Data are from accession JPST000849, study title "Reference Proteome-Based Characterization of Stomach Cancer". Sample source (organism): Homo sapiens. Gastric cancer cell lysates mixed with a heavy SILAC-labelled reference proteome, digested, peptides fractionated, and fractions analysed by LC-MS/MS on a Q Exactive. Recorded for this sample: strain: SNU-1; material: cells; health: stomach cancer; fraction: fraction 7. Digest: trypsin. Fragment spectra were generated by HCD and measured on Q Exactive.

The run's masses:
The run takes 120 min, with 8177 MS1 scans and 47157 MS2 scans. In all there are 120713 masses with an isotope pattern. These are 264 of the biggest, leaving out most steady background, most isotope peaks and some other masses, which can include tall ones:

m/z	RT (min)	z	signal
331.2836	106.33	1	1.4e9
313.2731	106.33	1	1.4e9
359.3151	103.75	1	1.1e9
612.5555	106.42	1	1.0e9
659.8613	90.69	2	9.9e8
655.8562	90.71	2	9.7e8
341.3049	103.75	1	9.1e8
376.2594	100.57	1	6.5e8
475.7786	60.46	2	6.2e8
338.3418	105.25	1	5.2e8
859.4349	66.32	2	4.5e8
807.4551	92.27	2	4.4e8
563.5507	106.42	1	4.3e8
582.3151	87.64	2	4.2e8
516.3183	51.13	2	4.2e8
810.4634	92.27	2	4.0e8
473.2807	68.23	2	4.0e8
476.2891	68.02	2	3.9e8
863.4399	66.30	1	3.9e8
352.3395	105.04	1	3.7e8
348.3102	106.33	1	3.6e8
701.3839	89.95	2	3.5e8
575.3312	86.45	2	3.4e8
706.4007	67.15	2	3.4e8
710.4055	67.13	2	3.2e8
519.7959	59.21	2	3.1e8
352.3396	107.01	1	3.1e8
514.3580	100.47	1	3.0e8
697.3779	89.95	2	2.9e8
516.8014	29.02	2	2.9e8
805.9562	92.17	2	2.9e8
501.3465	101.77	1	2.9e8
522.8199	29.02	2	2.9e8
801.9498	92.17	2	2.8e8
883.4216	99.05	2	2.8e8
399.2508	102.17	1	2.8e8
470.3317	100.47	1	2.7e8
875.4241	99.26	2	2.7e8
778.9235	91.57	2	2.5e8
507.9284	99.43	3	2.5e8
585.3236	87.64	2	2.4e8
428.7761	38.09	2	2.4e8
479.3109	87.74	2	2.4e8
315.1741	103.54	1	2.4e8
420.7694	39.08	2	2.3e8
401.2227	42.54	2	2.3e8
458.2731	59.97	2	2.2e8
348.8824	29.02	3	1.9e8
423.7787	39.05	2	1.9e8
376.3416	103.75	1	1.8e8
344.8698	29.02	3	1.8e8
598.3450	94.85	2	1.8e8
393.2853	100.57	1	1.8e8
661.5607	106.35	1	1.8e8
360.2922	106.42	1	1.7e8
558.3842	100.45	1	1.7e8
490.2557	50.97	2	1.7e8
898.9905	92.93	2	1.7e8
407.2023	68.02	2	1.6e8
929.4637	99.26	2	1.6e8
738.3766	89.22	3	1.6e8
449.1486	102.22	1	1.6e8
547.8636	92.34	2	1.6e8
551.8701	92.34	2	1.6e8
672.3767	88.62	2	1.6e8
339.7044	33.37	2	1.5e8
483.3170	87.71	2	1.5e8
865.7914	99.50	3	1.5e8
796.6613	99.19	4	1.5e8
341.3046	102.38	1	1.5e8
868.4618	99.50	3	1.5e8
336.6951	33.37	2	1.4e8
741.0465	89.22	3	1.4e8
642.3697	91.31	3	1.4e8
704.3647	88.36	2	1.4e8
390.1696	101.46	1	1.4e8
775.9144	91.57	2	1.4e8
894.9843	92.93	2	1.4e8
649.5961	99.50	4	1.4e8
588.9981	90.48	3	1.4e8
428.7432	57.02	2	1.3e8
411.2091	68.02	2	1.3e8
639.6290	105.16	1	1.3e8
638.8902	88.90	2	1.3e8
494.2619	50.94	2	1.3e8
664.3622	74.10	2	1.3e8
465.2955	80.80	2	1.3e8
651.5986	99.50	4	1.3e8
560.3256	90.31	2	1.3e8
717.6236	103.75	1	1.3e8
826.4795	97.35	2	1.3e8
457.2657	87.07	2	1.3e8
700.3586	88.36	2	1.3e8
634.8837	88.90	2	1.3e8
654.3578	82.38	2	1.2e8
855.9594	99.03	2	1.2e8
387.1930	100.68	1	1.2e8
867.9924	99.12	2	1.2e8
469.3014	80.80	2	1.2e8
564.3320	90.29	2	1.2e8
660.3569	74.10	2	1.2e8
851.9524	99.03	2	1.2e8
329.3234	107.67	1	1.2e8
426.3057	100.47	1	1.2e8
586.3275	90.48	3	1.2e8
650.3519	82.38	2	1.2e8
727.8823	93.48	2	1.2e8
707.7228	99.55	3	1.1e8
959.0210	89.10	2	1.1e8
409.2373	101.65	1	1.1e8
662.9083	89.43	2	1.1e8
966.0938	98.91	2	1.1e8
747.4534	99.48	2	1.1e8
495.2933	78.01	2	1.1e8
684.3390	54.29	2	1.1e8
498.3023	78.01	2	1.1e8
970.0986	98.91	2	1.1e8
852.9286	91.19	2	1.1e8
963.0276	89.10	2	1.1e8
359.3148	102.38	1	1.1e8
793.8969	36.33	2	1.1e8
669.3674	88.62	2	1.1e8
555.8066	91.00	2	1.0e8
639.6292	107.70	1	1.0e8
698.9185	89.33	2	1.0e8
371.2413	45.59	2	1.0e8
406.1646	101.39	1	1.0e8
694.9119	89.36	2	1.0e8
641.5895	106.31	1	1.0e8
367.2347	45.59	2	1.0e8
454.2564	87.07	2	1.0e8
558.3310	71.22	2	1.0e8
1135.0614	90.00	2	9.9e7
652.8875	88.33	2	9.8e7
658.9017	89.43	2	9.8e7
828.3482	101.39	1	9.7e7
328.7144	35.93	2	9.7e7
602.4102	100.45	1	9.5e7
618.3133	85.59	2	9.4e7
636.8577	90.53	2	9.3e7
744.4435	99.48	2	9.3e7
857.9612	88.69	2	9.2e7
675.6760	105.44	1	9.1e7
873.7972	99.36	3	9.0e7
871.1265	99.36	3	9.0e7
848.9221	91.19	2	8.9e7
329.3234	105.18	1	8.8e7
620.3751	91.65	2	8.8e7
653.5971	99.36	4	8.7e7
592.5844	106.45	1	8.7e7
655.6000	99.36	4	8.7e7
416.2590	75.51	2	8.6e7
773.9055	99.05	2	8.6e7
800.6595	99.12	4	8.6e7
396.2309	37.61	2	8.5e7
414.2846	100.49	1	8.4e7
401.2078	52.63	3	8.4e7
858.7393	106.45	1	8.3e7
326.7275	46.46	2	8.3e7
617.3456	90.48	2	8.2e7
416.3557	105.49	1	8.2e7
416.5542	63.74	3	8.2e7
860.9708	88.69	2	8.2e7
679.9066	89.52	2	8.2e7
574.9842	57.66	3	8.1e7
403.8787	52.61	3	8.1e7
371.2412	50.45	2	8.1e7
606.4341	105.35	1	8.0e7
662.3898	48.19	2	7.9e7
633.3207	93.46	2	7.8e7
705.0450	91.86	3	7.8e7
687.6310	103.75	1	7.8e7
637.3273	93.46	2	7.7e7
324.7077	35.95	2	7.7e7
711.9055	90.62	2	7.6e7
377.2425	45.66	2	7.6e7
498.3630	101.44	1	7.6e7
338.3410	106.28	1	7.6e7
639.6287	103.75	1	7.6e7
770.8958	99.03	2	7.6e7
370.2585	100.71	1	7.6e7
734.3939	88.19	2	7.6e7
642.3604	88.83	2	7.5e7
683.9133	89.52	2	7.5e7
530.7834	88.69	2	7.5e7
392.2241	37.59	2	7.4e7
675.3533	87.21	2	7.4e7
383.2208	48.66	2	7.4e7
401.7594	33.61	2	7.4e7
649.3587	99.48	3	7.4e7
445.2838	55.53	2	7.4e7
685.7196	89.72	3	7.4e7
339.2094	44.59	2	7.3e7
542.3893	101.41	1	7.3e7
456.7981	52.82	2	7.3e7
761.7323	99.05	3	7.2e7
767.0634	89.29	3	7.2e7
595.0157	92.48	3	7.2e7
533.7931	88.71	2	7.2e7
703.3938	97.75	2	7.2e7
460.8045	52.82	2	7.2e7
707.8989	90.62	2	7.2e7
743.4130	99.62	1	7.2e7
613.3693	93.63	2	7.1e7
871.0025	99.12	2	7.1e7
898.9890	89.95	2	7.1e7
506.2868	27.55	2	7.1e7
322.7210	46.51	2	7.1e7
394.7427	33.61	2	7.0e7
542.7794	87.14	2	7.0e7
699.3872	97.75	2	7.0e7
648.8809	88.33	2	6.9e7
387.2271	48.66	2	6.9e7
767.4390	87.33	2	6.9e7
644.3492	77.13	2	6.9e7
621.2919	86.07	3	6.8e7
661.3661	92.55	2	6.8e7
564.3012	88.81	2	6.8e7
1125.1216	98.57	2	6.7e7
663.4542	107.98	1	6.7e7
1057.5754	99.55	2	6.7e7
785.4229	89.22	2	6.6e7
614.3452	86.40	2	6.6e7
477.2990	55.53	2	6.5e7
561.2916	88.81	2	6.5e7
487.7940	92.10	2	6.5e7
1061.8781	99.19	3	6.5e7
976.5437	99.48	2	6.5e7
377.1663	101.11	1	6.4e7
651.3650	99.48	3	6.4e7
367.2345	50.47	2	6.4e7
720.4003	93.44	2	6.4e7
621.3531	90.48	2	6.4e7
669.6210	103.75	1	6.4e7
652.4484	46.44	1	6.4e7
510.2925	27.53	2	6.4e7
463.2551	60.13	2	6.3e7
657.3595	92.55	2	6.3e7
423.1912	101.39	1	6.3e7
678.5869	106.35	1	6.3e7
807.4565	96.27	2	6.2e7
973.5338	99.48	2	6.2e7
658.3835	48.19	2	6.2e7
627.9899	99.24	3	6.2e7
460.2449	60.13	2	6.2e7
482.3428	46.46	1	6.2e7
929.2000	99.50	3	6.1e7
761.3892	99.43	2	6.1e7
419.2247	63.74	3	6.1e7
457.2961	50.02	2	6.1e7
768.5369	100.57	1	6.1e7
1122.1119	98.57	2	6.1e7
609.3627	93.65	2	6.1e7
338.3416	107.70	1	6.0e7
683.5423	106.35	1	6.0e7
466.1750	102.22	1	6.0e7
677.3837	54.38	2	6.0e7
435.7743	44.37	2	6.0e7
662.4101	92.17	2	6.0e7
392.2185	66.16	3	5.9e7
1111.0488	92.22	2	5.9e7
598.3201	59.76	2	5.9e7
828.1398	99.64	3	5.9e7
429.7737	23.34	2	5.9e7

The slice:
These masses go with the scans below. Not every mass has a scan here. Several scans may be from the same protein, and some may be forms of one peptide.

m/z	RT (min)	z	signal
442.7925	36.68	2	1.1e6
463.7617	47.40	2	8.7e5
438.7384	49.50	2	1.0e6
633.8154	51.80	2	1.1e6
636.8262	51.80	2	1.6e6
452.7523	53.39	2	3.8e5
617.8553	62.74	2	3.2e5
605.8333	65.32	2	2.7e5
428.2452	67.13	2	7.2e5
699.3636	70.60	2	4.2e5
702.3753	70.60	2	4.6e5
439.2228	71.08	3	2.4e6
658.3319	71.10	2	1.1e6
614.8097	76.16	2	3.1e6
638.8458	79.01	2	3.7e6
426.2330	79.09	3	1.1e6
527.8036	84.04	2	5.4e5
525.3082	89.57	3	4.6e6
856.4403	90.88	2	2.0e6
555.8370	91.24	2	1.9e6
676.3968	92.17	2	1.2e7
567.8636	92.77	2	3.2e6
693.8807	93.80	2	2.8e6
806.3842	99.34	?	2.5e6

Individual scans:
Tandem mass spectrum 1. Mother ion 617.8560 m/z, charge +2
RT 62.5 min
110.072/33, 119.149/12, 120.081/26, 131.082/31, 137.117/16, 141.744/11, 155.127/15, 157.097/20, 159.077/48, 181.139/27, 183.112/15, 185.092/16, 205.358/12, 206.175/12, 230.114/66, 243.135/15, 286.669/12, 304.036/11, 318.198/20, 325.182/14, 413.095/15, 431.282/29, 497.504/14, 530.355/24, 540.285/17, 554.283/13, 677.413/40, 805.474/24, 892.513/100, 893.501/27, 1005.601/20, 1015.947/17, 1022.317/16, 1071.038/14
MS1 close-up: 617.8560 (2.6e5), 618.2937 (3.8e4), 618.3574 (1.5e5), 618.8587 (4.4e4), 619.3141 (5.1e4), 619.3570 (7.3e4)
Fragment ions: {"181.139": "y1 +R(+6.02)", "318.198": "y2 +H", "431.282": "y3 +I", "530.355": "y4 +V", "677.413": "y5 +F", "805.474": "y6 +Q", "892.513": "y7 +S", "1005.601": "y8 +L", "159.077": "b2 +SA", "230.114": "b3 +A", "325.182": "b4-18", "540.285": "b6-18", "131.082": "a2", "110.072": "imm H", "120.081": "imm F"}
Top candidate: SAALSQFVIHR(+6.02), 99%

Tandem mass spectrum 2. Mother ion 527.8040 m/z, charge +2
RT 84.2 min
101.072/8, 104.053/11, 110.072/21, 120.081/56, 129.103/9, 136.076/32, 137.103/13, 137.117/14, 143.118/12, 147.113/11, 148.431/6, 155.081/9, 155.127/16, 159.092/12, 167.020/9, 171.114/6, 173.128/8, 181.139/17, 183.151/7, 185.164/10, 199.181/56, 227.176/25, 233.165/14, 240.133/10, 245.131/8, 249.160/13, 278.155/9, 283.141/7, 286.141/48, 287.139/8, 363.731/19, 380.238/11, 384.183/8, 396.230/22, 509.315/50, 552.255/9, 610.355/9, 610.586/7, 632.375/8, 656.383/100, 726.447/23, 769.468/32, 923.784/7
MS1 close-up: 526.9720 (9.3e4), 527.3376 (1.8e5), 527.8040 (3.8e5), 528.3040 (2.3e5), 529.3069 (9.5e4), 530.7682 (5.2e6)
Fragment ions: {"181.139": "y1 +R(+6.02)", "396.230": "y3 +TN", "509.315": "y4 +L", "656.383": "y5 +F", "769.468": "y6 +L", "286.141": "b3 +GDL", "278.155": "y2-17", "199.181": "int LL-28", "227.176": "int LL", "120.081": "imm F"}
Top candidate: GDLLFLTNR(+6.02), 99%

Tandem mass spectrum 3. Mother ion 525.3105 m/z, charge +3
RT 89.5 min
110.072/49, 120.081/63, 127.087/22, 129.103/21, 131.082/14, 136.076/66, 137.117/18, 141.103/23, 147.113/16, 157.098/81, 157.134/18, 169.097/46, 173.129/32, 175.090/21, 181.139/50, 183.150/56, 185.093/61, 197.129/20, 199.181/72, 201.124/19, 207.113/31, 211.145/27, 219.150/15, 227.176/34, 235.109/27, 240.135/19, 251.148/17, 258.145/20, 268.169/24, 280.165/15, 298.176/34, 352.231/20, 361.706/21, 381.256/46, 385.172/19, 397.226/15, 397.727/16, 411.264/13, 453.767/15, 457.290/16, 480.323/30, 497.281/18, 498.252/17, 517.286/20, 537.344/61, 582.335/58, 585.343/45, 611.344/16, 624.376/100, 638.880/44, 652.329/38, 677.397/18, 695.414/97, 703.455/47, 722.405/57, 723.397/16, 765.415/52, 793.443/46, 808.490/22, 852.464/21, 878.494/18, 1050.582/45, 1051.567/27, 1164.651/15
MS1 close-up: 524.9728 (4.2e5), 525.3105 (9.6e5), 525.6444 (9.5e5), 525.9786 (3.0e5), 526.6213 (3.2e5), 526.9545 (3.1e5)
Fragment ions: {"181.139": "y1 +R(+6.02)", "457.290": "y3 +IY", "585.343": "y4 +Q", "722.405": "y5 +H", "361.706": "y5(2+)", "793.443": "y6 +A", "397.226": "y6(2+)", "453.767": "y7(2+) +L", "497.281": "y8(2+) +S", "1050.582": "y9 +G", "582.335": "y10(2+) +L", "638.880": "y11(2+) +L", "695.414": "y12(2+) +I", "185.093": "b2 +SP", "298.176": "b3 +I", "411.264": "b4 +L", "517.286": "y9-17(2+)", "280.165": "b3-18", "157.098": "a2", "173.129": "int SL-28", "183.150": "int PI-28", "199.181": "int IL-28", "201.124": "int SL", "211.145": "int PI", "227.176": "int IL", "240.135": "int LGS-18", "258.145": "int LGS", "110.072": "imm H", "136.076": "imm Y"}
Top candidate: SPILLGSLAHQIYR(+6.02), 99%

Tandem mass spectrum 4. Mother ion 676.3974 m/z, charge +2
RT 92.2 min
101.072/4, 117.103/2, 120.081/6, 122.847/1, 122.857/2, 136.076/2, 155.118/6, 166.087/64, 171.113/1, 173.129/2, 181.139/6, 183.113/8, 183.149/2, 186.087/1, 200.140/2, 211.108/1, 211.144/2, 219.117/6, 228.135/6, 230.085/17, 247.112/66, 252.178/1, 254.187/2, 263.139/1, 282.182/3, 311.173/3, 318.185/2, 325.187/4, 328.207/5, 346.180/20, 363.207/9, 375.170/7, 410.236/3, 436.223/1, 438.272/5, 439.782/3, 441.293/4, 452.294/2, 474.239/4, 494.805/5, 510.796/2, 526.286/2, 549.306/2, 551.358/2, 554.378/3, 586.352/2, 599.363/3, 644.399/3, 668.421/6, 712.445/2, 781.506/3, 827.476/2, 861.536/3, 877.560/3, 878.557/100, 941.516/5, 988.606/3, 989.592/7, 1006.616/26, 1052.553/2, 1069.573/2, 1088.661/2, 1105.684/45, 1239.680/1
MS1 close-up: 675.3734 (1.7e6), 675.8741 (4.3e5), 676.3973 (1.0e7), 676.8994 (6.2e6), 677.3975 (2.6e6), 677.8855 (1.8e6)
Fragment ions: {"181.139": "y1 +R(+6.02)", "328.207": "y2 +F", "441.293": "y3 +I", "554.378": "y4 +L", "668.421": "y5 +N", "781.506": "y6 +I", "878.557": "y7 +P", "439.782": "y7(2+)", "1006.616": "y8 +Q", "1105.684": "y9 +V", "247.112": "b2 +VM(+15.99)", "346.180": "b3 +V", "474.239": "b4 +Q", "861.536": "y7-17", "989.592": "y8-17", "1088.661": "y9-17", "183.113": "b2-64", "282.182": "b3-64", "219.117": "a2", "318.185": "a3", "644.399": "precursor-64(2+)", "183.149": "int PI-28", "200.140": "int VQ-28", "211.144": "int PI", "228.135": "int VQ", "325.187": "int VQP", "375.170": "int M(+15.99)VQ", "438.272": "int VQPI", "551.358": "int PINLI", "101.072": "imm Q", "120.081": "imm F"}
Top candidate: VM(+15.99)VQPINLIFR(+6.02), 99%

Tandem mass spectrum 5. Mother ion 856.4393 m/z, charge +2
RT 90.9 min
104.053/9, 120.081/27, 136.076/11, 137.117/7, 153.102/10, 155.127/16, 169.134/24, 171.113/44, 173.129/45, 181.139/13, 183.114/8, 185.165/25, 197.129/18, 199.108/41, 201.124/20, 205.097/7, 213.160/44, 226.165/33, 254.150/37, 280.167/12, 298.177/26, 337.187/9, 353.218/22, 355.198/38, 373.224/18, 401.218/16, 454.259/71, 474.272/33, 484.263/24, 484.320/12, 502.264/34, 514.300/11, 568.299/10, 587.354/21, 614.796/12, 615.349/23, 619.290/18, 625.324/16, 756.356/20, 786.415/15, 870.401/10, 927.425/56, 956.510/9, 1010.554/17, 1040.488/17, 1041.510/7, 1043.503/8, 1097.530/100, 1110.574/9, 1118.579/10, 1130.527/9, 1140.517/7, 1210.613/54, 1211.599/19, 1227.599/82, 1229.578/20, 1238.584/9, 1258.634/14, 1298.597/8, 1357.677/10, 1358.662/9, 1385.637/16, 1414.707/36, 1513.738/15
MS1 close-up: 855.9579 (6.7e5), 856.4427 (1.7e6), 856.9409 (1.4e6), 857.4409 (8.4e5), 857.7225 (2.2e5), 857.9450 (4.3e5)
Fragment ions: {"155.127": "y1 +K(+8.01)", "226.165": "y2 +A", "454.259": "y4 +PM", "568.299": "y5 +N", "625.324": "y6 +G", "756.356": "y7 +M", "870.401": "y8 +N", "927.425": "y9 +G", "1097.530": "y11 +GL", "1210.613": "y12 +I", "1357.677": "y13 +F", "1414.707": "y14 +G", "199.108": "b2 +TP", "298.177": "b3 +V", "355.198": "b4 +G", "502.264": "b5 +F", "615.349": "b6 +I", "956.510": "b10", "1258.634": "b13 +MGN", "137.117": "y1-18", "280.167": "b3-18", "337.187": "b4-18", "484.263": "b5-18", "171.113": "a2", "474.272": "a5", "587.354": "a6", "169.134": "int PV-28", "197.129": "int PV", "205.097": "int GF", "254.150": "int PVG", "401.218": "int PVGF", "514.300": "int PVGFI", "104.053": "imm M", "120.081": "imm F"}
Top candidate: TPVGFIGLGNMGNPMAK(+8.01), 99%

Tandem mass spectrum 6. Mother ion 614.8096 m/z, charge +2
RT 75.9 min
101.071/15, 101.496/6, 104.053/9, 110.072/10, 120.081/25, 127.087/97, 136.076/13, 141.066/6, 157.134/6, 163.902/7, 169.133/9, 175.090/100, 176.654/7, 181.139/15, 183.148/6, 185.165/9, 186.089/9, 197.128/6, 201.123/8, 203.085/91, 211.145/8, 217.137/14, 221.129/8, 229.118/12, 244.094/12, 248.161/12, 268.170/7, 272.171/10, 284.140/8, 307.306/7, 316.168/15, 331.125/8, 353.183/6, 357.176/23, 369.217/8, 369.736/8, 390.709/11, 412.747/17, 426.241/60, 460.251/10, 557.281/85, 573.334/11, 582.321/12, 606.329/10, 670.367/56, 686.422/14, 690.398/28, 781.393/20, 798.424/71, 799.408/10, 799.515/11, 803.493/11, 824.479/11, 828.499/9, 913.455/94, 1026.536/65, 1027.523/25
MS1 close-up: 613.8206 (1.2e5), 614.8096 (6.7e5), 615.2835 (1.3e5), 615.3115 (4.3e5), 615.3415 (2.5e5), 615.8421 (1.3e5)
Fragment ions: {"181.139": "y1 +R(+6.02)", "268.170": "y2 +S", "369.217": "y3 +T", "426.241": "y4 +G", "557.281": "y5 +M", "670.367": "y6 +L", "798.424": "y7 +Q", "913.455": "y8 +D", "1026.536": "y9 +L", "203.085": "b2 +AM", "316.168": "b3 +L", "781.393": "y7-17", "390.709": "y7-18(2+)", "175.090": "a2", "201.123": "int LD-28", "229.118": "int LD", "244.094": "int DQ", "357.176": "int LDQ", "101.071": "imm Q", "104.053": "imm M"}
Top candidate: AMLDQLMGTSR(+6.02), 99%

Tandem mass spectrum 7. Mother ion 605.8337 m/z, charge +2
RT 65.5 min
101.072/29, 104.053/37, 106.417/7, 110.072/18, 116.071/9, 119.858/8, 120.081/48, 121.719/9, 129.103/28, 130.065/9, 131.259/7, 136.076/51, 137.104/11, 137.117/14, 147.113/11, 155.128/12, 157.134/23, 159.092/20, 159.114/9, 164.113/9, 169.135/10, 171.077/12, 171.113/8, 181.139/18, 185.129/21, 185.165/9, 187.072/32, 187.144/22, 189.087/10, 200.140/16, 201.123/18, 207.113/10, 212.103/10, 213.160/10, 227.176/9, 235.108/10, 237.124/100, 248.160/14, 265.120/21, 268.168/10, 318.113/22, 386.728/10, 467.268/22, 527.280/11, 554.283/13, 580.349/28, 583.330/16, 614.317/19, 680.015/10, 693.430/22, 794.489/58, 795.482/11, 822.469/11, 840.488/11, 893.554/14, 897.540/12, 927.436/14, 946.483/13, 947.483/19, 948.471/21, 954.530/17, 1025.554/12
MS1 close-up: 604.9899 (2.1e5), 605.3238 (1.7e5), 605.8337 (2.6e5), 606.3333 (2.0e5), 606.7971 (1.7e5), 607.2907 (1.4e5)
Fragment ions: {"181.139": "y1 +R(+6.02)", "268.168": "y2 +S", "467.268": "y4 +AQ", "580.349": "y5 +L", "693.430": "y6 +I", "794.489": "y7 +T", "893.554": "y8 +V", "187.072": "b2 +GE", "318.113": "b3 +M", "164.113": "y1-17", "101.072": "imm Q", "104.053": "imm M"}
Top candidate: GEMVTILAQSR(+6.02), 99%

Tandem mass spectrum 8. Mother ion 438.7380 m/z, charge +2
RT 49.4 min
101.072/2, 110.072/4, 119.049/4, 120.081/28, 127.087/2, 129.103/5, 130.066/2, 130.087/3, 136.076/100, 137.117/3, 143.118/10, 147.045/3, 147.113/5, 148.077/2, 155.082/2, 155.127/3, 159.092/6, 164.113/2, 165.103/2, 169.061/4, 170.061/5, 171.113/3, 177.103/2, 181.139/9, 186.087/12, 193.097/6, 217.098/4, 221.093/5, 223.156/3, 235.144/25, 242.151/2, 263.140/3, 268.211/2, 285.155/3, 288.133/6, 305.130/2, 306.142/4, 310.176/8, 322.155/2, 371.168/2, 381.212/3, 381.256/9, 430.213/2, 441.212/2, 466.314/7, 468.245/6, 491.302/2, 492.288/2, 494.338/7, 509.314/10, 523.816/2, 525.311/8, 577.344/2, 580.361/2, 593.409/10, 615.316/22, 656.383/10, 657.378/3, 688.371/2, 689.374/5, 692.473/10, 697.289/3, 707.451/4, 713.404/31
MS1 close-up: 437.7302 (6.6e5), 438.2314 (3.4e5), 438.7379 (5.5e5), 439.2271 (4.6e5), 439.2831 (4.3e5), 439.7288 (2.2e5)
Fragment ions: {"181.139": "y1 +R(+6.02)", "381.256": "y3 +SL", "509.314": "y4 +Q", "656.383": "y5 +F", "713.404": "y6 +G", "221.093": "b2 +YG", "164.113": "y1-17", "491.302": "y4-18", "492.288": "y4-17", "193.097": "a2", "101.072": "imm Q", "120.081": "imm F", "136.076": "imm Y"}
Top candidate: YGFQSLR(+6.02), 99%

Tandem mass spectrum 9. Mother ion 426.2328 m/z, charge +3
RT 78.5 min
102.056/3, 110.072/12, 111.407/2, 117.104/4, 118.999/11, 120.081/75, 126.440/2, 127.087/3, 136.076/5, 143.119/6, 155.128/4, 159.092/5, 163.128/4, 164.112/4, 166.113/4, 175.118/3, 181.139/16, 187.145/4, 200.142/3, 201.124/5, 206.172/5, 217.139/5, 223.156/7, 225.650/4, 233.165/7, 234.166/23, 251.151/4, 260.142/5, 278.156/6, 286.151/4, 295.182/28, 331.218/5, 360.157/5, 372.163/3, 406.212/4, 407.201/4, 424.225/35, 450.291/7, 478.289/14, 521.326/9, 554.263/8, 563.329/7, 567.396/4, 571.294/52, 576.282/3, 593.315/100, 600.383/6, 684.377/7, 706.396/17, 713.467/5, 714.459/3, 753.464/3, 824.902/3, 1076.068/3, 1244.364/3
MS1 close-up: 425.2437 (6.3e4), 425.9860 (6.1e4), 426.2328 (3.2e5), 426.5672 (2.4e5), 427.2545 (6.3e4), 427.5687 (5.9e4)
Fragment ions: {"181.139": "y1 +R(+6.02)", "295.182": "y2 +N", "424.225": "y3 +E", "571.294": "y4 +F", "286.151": "y4(2+)", "684.377": "y5 +L", "234.166": "b2 +R(+6.02)A", "331.218": "b3 +P", "166.113": "b3(2+)", "478.289": "b4 +F", "593.315": "b5 +D", "706.396": "b6 +L", "163.128": "y1-18", "164.112": "y1-17", "278.156": "y2-17", "406.212": "y3-18", "407.201": "y3-17", "554.263": "y4-17", "217.139": "b2-17", "576.282": "b5-17", "206.172": "a2", "450.291": "a4", "360.157": "int PFD", "102.056": "imm E", "120.081": "imm F"}
Top candidate: R(+6.02)APFDLFENR(+6.02), 99%

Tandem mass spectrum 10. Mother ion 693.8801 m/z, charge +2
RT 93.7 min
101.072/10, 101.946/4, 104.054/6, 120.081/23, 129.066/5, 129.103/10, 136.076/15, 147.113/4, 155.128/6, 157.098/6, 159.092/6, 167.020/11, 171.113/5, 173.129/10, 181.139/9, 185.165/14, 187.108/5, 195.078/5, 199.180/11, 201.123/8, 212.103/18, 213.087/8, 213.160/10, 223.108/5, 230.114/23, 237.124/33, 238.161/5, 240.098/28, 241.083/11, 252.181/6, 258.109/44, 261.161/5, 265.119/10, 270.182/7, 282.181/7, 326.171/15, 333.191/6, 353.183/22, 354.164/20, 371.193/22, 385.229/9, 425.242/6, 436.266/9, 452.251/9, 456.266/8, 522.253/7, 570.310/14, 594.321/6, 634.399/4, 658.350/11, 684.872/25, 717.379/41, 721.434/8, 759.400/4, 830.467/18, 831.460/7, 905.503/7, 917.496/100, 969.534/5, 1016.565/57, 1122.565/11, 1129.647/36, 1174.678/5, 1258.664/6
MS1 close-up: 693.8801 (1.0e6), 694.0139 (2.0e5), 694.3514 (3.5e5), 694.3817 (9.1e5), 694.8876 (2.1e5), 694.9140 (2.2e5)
Fragment ions: {"181.139": "y1 +R(+6.02)", "238.161": "y2 +G", "385.229": "y3 +F", "456.266": "y4 +A", "570.310": "y5 +N", "717.379": "y6 +F", "830.467": "y7 +L", "917.496": "y8 +S", "1016.565": "y9 +V", "1129.647": "y10 +I", "258.109": "b2 +QE", "371.193": "b3 +I", "240.098": "b2-18", "241.083": "b2-17", "353.183": "b3-18", "354.164": "b3-17", "452.251": "b4-18", "101.072": "a1", "230.114": "a2", "684.872": "precursor-18(2+)", "173.129": "int SL-28", "185.165": "int IV-28", "187.108": "int VS", "201.123": "int SL", "213.160": "int IV", "261.161": "int LF", "120.081": "imm F"}
Top candidate: QEIVSLFNAFGR(+6.02), 99%

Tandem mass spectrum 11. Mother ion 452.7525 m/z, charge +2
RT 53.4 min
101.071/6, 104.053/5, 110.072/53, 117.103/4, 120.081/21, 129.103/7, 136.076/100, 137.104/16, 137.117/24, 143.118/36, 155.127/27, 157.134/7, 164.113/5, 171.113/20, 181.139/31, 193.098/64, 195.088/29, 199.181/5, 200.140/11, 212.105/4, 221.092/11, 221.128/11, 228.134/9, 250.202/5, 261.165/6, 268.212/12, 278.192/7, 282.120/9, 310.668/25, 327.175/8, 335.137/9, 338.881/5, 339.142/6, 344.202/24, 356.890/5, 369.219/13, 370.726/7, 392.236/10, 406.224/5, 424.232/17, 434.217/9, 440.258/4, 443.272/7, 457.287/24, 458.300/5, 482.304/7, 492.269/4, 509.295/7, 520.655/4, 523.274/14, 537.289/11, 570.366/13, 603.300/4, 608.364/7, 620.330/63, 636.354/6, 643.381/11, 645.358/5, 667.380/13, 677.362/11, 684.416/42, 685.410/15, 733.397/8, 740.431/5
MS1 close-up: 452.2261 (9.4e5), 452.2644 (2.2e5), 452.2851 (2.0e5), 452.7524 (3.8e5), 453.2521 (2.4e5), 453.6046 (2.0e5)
Fragment ions: {"181.139": "y1 +R(+6.02)", "344.202": "y2 +Y", "457.287": "y3 +I", "570.366": "y4 +L", "684.416": "y5 +N", "221.092": "b2 +GY", "335.137": "b3 +N", "164.113": "y1-17", "327.175": "y2-17", "440.258": "y3-17", "193.098": "a2", "136.076": "imm Y"}
Top candidate: GYNLIYR(+6.02), 99%

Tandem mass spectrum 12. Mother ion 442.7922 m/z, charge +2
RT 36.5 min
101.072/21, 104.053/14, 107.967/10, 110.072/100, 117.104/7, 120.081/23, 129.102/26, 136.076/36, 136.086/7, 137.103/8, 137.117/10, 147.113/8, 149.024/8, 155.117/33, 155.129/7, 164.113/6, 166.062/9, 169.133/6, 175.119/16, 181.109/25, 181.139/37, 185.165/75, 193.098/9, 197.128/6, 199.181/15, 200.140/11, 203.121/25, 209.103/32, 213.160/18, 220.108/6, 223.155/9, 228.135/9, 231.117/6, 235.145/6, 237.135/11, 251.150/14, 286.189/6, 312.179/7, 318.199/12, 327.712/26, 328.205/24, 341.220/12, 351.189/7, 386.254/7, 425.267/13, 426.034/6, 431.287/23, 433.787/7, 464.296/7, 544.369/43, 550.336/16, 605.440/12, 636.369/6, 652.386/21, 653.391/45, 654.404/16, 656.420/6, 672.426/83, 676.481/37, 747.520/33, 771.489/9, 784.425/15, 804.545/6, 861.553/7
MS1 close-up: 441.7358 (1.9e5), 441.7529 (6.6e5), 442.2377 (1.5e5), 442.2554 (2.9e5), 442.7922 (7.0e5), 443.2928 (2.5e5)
Fragment ions: {"181.139": "y1 +R(+6.02)", "318.199": "y2 +H", "431.287": "y3 +L", "544.369": "y4 +I", "672.426": "y5 +Q", "771.489": "y6 +V", "386.254": "y6(2+)", "213.160": "b2 +LV", "341.220": "b3 +Q", "164.113": "y1-17", "328.205": "y5-17(2+)", "185.165": "a2", "433.787": "precursor-18(2+)", "101.072": "imm Q", "110.072": "imm H"}
Top candidate: LVQILHR(+6.02), 99%

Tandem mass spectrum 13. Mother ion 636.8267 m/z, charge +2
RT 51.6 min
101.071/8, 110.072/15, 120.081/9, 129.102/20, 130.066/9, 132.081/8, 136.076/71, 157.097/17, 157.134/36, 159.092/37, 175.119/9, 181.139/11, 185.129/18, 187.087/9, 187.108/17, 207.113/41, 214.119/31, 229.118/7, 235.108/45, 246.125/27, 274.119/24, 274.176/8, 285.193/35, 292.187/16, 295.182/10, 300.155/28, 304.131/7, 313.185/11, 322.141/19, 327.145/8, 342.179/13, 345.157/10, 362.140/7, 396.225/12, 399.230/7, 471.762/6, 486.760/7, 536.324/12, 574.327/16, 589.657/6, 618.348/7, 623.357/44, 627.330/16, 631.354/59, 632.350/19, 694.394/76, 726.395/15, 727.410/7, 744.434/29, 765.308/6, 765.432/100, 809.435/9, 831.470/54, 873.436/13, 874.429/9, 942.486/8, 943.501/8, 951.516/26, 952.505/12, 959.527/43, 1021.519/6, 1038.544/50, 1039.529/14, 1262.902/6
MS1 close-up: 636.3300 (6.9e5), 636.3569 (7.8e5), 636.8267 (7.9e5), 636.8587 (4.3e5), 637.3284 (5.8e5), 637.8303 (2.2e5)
Fragment ions: {"181.139": "y1 +R(+6.02)", "295.182": "y2 +N", "536.324": "y4 +QI", "623.357": "y5 +S", "694.394": "y6 +A", "765.432": "y7 +A", "951.516": "y8 +W", "1038.544": "y9 +S", "235.108": "b2 +YA", "322.141": "b3 +S", "1021.519": "y9-17", "304.131": "b3-18", "207.113": "a2", "246.125": "int SW-28", "274.119": "int SW", "327.145": "int ASW-18", "345.157": "int ASW", "101.071": "imm Q", "136.076": "imm Y", "159.092": "imm W"}
Top candidate: YASWAASQINR(+6.02), 99%

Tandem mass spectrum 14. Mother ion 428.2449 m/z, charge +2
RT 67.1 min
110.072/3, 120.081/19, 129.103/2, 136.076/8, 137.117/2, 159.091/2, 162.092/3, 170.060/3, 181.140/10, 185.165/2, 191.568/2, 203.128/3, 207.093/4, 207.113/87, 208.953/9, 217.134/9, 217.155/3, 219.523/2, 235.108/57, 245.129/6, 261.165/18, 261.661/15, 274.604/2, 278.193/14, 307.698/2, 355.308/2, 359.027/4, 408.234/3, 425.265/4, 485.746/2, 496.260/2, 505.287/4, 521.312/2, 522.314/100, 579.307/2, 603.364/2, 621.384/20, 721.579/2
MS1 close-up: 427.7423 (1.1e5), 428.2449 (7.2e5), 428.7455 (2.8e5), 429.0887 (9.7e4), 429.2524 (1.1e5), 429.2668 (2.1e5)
Fragment ions: {"181.140": "y1 +R(+6.02)", "278.193": "y2 +P", "425.265": "y3 +F", "522.314": "y4 +P", "261.661": "y4(2+)", "621.384": "y5 +V", "235.108": "b2 +SF", "261.165": "y2-17", "408.234": "y3-17", "505.287": "y4-17", "207.113": "a2", "217.134": "int PF-28", "245.129": "int PF", "120.081": "imm F"}
Top candidate: SFVPFPR(+6.02), 99%

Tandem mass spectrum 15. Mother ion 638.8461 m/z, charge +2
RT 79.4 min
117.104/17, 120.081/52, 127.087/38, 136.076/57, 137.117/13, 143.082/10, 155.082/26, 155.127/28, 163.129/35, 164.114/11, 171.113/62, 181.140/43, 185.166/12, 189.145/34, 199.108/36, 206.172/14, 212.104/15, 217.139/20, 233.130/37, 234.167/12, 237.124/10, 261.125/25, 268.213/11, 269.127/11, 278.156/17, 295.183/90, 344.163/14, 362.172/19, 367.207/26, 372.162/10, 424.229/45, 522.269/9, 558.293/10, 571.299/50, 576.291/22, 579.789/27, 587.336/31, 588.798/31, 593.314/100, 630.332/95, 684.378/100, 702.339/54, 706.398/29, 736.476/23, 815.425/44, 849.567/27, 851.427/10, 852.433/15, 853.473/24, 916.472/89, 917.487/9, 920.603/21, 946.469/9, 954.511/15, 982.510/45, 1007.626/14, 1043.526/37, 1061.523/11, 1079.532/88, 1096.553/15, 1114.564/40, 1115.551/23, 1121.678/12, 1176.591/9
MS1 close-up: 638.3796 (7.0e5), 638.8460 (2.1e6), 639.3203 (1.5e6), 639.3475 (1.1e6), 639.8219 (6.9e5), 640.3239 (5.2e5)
Same neutral mass as scan 9, in a different charge state. Shared peaks include scan 9's b2, b5, b6, y1, y2, y3, y4 and y5.
Fragment ions: {"181.140": "y1 +R(+6.02)", "295.183": "y2 +N", "424.229": "y3 +E", "571.299": "y4 +F", "684.378": "y5 +L", "946.469": "y7 +FD", "1043.526": "y8 +P", "522.269": "y8(2+)", "1114.564": "y9 +A", "234.167": "b2 +R(+6.02)A", "593.314": "b5 +PFD", "706.398": "b6 +L", "853.473": "b7 +F", "982.510": "b8 +E", "1096.553": "b9 +N", "163.129": "y1-18", "164.114": "y1-17", "278.156": "y2-17", "217.139": "b2-17", "576.291": "b5-17", "1079.532": "b9-17", "206.172": "a2", "954.511": "a8", "630.332": "precursor-17(2+)", "120.081": "imm F"}
Top candidate: R(+6.02)APFDLFENR(+6.02), 99%

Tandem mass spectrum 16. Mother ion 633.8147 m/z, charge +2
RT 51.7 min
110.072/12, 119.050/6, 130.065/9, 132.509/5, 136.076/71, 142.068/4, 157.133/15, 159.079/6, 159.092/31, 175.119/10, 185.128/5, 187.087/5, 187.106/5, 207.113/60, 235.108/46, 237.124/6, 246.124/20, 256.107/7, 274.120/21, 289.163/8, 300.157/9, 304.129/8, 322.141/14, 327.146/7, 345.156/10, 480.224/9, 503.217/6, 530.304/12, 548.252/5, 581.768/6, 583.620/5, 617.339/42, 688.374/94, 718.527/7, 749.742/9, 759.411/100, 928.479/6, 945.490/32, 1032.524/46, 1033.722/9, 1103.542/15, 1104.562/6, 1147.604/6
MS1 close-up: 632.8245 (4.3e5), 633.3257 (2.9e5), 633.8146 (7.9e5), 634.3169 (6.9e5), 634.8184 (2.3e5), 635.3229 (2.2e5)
Against scan 13, the neutral mass is about 6.02 Da lighter. Recurring here: scan 13's b2 and b3. Moved by the same mass: that scan's y1 to 175.119, y2 to 289.163, y4 to 530.304, y5 to 617.339, y6 to 688.374.
Fragment ions: {"175.119": "y1 +R", "289.163": "y2 +N", "530.304": "y4 +QI", "617.339": "y5 +S", "688.374": "y6 +A", "759.411": "y7 +A", "945.490": "y8 +W", "1032.524": "y9 +S", "235.108": "b2 +YA", "322.141": "b3 +S", "304.129": "b3-18", "207.113": "a2", "246.124": "int SW-28", "256.107": "int SW-18", "274.120": "int SW", "327.146": "int ASW-18", "345.156": "int ASW", "136.076": "imm Y", "159.092": "imm W"}
Top candidate: YASWAASQINR, 99%

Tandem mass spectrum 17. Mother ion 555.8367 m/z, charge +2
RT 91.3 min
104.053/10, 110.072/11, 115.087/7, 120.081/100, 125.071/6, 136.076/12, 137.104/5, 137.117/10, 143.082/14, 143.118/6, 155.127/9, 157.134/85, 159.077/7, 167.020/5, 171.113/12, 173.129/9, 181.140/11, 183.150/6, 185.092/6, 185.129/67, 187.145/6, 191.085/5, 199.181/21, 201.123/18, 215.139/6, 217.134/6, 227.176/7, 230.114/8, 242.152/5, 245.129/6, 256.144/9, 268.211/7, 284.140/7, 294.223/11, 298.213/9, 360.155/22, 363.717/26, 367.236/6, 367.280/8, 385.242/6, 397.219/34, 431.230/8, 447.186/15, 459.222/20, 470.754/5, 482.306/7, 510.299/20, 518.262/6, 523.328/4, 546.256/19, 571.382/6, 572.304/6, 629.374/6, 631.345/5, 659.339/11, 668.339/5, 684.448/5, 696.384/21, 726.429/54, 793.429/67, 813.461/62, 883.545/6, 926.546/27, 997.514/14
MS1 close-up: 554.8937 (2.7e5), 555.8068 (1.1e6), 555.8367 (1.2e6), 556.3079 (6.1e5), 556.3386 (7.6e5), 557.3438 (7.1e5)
Fragment ions: {"155.127": "y1 +K(+8.01)", "268.211": "y2 +I", "367.280": "y3 +V", "726.429": "y6 +PFD", "363.717": "y6(2+)", "813.461": "y7 +S", "926.546": "y8 +I", "185.129": "b2 +AL", "298.213": "b3 +I", "385.242": "b4 +S", "137.117": "y1-18", "367.236": "b4-18", "157.134": "a2", "173.129": "int IS-28", "185.092": "int SP", "199.181": "int LI-28", "201.123": "int IS", "217.134": "int PF-28", "227.176": "int LI", "245.129": "int PF", "360.155": "int PFD", "447.186": "int SPFD", "459.222": "int PFDV", "120.081": "imm F"}
Top candidate: ALISPFDVIK(+8.01), 99%

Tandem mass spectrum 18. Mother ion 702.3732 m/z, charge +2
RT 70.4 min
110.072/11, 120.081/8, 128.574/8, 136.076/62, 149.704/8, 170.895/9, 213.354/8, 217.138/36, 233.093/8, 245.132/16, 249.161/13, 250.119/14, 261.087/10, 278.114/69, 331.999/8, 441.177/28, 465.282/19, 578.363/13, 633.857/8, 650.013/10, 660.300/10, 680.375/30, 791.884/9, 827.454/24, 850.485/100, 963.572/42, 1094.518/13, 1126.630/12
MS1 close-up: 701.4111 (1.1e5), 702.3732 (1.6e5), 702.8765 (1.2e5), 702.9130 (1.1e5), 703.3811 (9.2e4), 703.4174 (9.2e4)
Fragment ions: {"465.282": "y4", "680.375": "y6 +SQ", "850.485": "y8 +GL", "963.572": "y9 +I", "1126.630": "y10 +Y", "278.114": "b2 +YN", "441.177": "b3 +Y", "261.087": "b2-17", "250.119": "a2", "136.076": "imm Y"}
Top candidate: YNYIGLSQGNLR(+6.02), 90%

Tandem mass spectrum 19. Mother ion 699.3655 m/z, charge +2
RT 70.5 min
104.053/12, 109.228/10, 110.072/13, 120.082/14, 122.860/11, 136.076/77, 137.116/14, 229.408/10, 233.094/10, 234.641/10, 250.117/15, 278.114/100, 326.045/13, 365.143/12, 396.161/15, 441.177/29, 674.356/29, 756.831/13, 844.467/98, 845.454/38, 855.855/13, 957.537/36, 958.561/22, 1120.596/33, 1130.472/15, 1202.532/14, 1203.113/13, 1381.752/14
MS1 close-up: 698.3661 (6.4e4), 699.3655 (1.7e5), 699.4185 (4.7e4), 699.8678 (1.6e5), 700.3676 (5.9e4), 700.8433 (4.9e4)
Relative to scan 18, the neutral mass is about 6.02 Da lighter. The peaks in common include scan 18's b2 and b3. Shifted by that mass: scan 18's y6 to 674.356, y8 to 844.467, y9 to 957.537, y10 to 1120.596.
Fragment ions: {"674.356": "y6", "844.467": "y8 +GL", "957.537": "y9 +I", "1120.596": "y10 +Y", "278.114": "b2 +YN", "441.177": "b3 +Y", "250.117": "a2", "136.076": "imm Y"}
Top candidate: YNYIGLSQGNLR, 90%

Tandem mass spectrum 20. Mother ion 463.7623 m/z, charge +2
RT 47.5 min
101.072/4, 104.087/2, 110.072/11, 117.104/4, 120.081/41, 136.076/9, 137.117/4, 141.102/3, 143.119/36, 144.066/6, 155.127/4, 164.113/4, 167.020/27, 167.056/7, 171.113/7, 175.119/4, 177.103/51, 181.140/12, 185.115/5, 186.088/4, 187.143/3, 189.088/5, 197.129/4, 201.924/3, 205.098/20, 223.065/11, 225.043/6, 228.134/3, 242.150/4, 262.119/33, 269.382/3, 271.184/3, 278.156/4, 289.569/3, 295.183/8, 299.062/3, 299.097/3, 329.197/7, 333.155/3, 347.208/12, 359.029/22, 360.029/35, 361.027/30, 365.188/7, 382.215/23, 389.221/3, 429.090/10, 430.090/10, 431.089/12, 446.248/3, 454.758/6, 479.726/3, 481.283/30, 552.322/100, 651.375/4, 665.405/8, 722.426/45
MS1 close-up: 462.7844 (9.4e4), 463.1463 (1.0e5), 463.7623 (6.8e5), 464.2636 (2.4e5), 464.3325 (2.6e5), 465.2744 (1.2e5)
Fragment ions: {"181.140": "y1 +R(+6.02)", "295.183": "y3 +GG", "382.215": "y4 +S", "481.283": "y5 +V", "552.322": "y6 +A", "665.405": "y7 +I", "722.426": "y8 +G", "205.098": "b2 +GF", "262.119": "b3 +G", "164.113": "y1-17", "278.156": "y3-17", "365.188": "y4-17", "177.103": "a2", "454.758": "precursor-18(2+)", "143.119": "int GI-28", "171.113": "int GI", "242.150": "int GIA", "389.221": "int FGIA", "120.081": "imm F"}
Top candidate: GFGIAVSGGR(+6.02), 99%

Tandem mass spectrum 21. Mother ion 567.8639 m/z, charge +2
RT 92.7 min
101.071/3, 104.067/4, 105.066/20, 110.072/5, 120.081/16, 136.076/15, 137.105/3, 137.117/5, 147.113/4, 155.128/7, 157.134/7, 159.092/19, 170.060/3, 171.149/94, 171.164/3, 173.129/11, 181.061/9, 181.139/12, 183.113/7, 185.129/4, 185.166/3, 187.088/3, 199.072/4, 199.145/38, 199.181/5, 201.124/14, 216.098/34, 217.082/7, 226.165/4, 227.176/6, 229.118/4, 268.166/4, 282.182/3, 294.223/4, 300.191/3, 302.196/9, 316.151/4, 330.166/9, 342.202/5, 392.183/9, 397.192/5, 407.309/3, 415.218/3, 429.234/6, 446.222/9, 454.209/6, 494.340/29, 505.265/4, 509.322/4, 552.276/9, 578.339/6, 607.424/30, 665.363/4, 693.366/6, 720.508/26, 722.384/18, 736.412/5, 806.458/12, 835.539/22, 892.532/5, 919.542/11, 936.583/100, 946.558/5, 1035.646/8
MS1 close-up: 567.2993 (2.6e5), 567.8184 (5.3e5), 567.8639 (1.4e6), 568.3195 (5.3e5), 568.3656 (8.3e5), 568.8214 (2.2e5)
Fragment ions: {"181.139": "y1 +R(+6.02)", "294.223": "y2 +I", "407.309": "y3 +L", "494.340": "y4 +S", "607.424": "y5 +I", "720.508": "y6 +L", "835.539": "y7 +D", "936.583": "y8 +T", "1035.646": "y9 +V", "199.145": "b2 +VV", "300.191": "b3 +T", "415.218": "b4 +D", "509.322": "y9-18(2+)", "282.182": "b3-18", "171.149": "a2", "173.129": "int VT-28", "183.113": "int VT-18", "199.072": "int TD-18", "199.181": "int LI-28", "201.124": "int VT", "217.082": "int TD", "227.176": "int LI", "229.118": "int DL", "316.151": "int VTD", "330.166": "int TDL", "342.202": "int DLI", "429.234": "int VTDL"}
Top candidate: VVTDLISLIR(+6.02), 99%

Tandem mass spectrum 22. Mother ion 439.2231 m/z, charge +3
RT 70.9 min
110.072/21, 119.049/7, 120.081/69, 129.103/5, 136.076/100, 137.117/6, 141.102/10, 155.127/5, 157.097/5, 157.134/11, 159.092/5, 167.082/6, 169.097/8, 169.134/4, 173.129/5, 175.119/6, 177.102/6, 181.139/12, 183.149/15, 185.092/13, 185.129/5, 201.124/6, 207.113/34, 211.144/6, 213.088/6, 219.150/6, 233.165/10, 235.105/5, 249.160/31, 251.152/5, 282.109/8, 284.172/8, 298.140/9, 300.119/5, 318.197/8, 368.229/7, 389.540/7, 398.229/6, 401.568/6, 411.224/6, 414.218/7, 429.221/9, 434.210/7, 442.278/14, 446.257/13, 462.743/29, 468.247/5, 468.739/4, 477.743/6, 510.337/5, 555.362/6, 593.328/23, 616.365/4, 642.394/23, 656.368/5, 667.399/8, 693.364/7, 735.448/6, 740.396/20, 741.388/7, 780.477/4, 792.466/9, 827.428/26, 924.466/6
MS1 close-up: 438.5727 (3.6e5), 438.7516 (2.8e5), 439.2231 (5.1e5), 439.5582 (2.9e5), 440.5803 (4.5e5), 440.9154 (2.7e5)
Fragment ions: {"181.139": "y1 +R(+6.02)", "318.197": "y2 +H", "446.257": "y3 +Q", "593.328": "y4 +F", "740.396": "y5 +F", "827.428": "y6 +S", "414.218": "y6(2+)", "462.743": "y7(2+) +P", "249.160": "a2", "157.097": "int PS-28", "167.082": "int PS-18", "185.092": "int PS", "213.088": "int DP", "282.109": "int DPS-18", "300.119": "int DPS", "110.072": "imm H", "120.081": "imm F", "136.076": "imm Y"}
Top candidate: YLDPSFFQHR(+6.02), 99%

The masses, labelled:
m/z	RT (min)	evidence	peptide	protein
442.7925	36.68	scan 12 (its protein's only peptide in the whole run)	LVQILHR(+6.02)	RAP1GDS1 (rests on one peptide)
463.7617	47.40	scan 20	GFGIAVSGGR(+6.02)	TJP2
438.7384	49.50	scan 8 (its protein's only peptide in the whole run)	YGFQSLR(+6.02)	PCYOX1 (rests on one peptide)
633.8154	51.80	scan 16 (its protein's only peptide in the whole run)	YASWAASQINR	EMC2 (rests on one peptide)
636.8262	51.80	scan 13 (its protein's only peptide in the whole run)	YASWAASQINR(+6.02)	EMC2 (rests on one peptide)
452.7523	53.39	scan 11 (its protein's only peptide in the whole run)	GYNLIYR(+6.02)	TMEM192 (rests on one peptide)
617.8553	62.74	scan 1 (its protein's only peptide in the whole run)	SAALSQFVIHR(+6.02)	ATP9A (rests on one peptide)
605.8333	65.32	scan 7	GEMVTILAQSR(+6.02)	TJP2
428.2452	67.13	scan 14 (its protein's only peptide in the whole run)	SFVPFPR(+6.02)	DERPC (rests on one peptide)
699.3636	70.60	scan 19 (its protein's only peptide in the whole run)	YNYIGLSQGNLR	RANBP10 (rests on one peptide)
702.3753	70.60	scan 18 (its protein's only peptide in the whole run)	YNYIGLSQGNLR(+6.02)	RANBP10 (rests on one peptide)
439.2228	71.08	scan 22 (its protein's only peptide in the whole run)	YLDPSFFQHR(+6.02)	TM9SF3 (rests on one peptide)
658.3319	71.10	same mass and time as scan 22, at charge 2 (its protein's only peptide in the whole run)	YLDPSFFQHR(+6.02)	TM9SF3 (rests on one peptide)
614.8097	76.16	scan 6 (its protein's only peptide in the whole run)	AMLDQLMGTSR(+6.02)	LUC7L2 (rests on one peptide)
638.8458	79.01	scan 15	R(+6.02)APFDLFENR(+6.02)	HSP90AA1
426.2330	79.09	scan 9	R(+6.02)APFDLFENR(+6.02)	HSP90AA1
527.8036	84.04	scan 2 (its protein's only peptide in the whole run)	GDLLFLTNR(+6.02)	SEC11A (rests on one peptide)
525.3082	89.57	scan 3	SPILLGSLAHQIYR(+6.02)	HIBADH
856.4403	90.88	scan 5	TPVGFIGLGNMGNPMAK(+8.01)	HIBADH
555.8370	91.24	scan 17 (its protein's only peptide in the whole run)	ALISPFDVIK(+8.01)	SLC25A19 (rests on one peptide)
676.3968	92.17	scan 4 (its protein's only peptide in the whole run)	VM(+15.99)VQPINLIFR(+6.02)	SNRPE (rests on one peptide)
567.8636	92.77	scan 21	VVTDLISLIR(+6.02)	COIL
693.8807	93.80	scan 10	QEIVSLFNAFGR(+6.02)	ERO1A
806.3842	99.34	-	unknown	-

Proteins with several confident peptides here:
- Scans 3 and 5: 2 peptides of 3-hydroxyisobutyrate dehydrogenase, mitochondrial (HIBADH, P31937). These scans cover residues 40-56 and 298-311 of its 336 residues.
- Scans 7 and 20: 2 peptides of Tight junction protein 2 (TJP2, Q9UDY2). These scans cover residues 43-52 and 581-591 of its 1190 residues.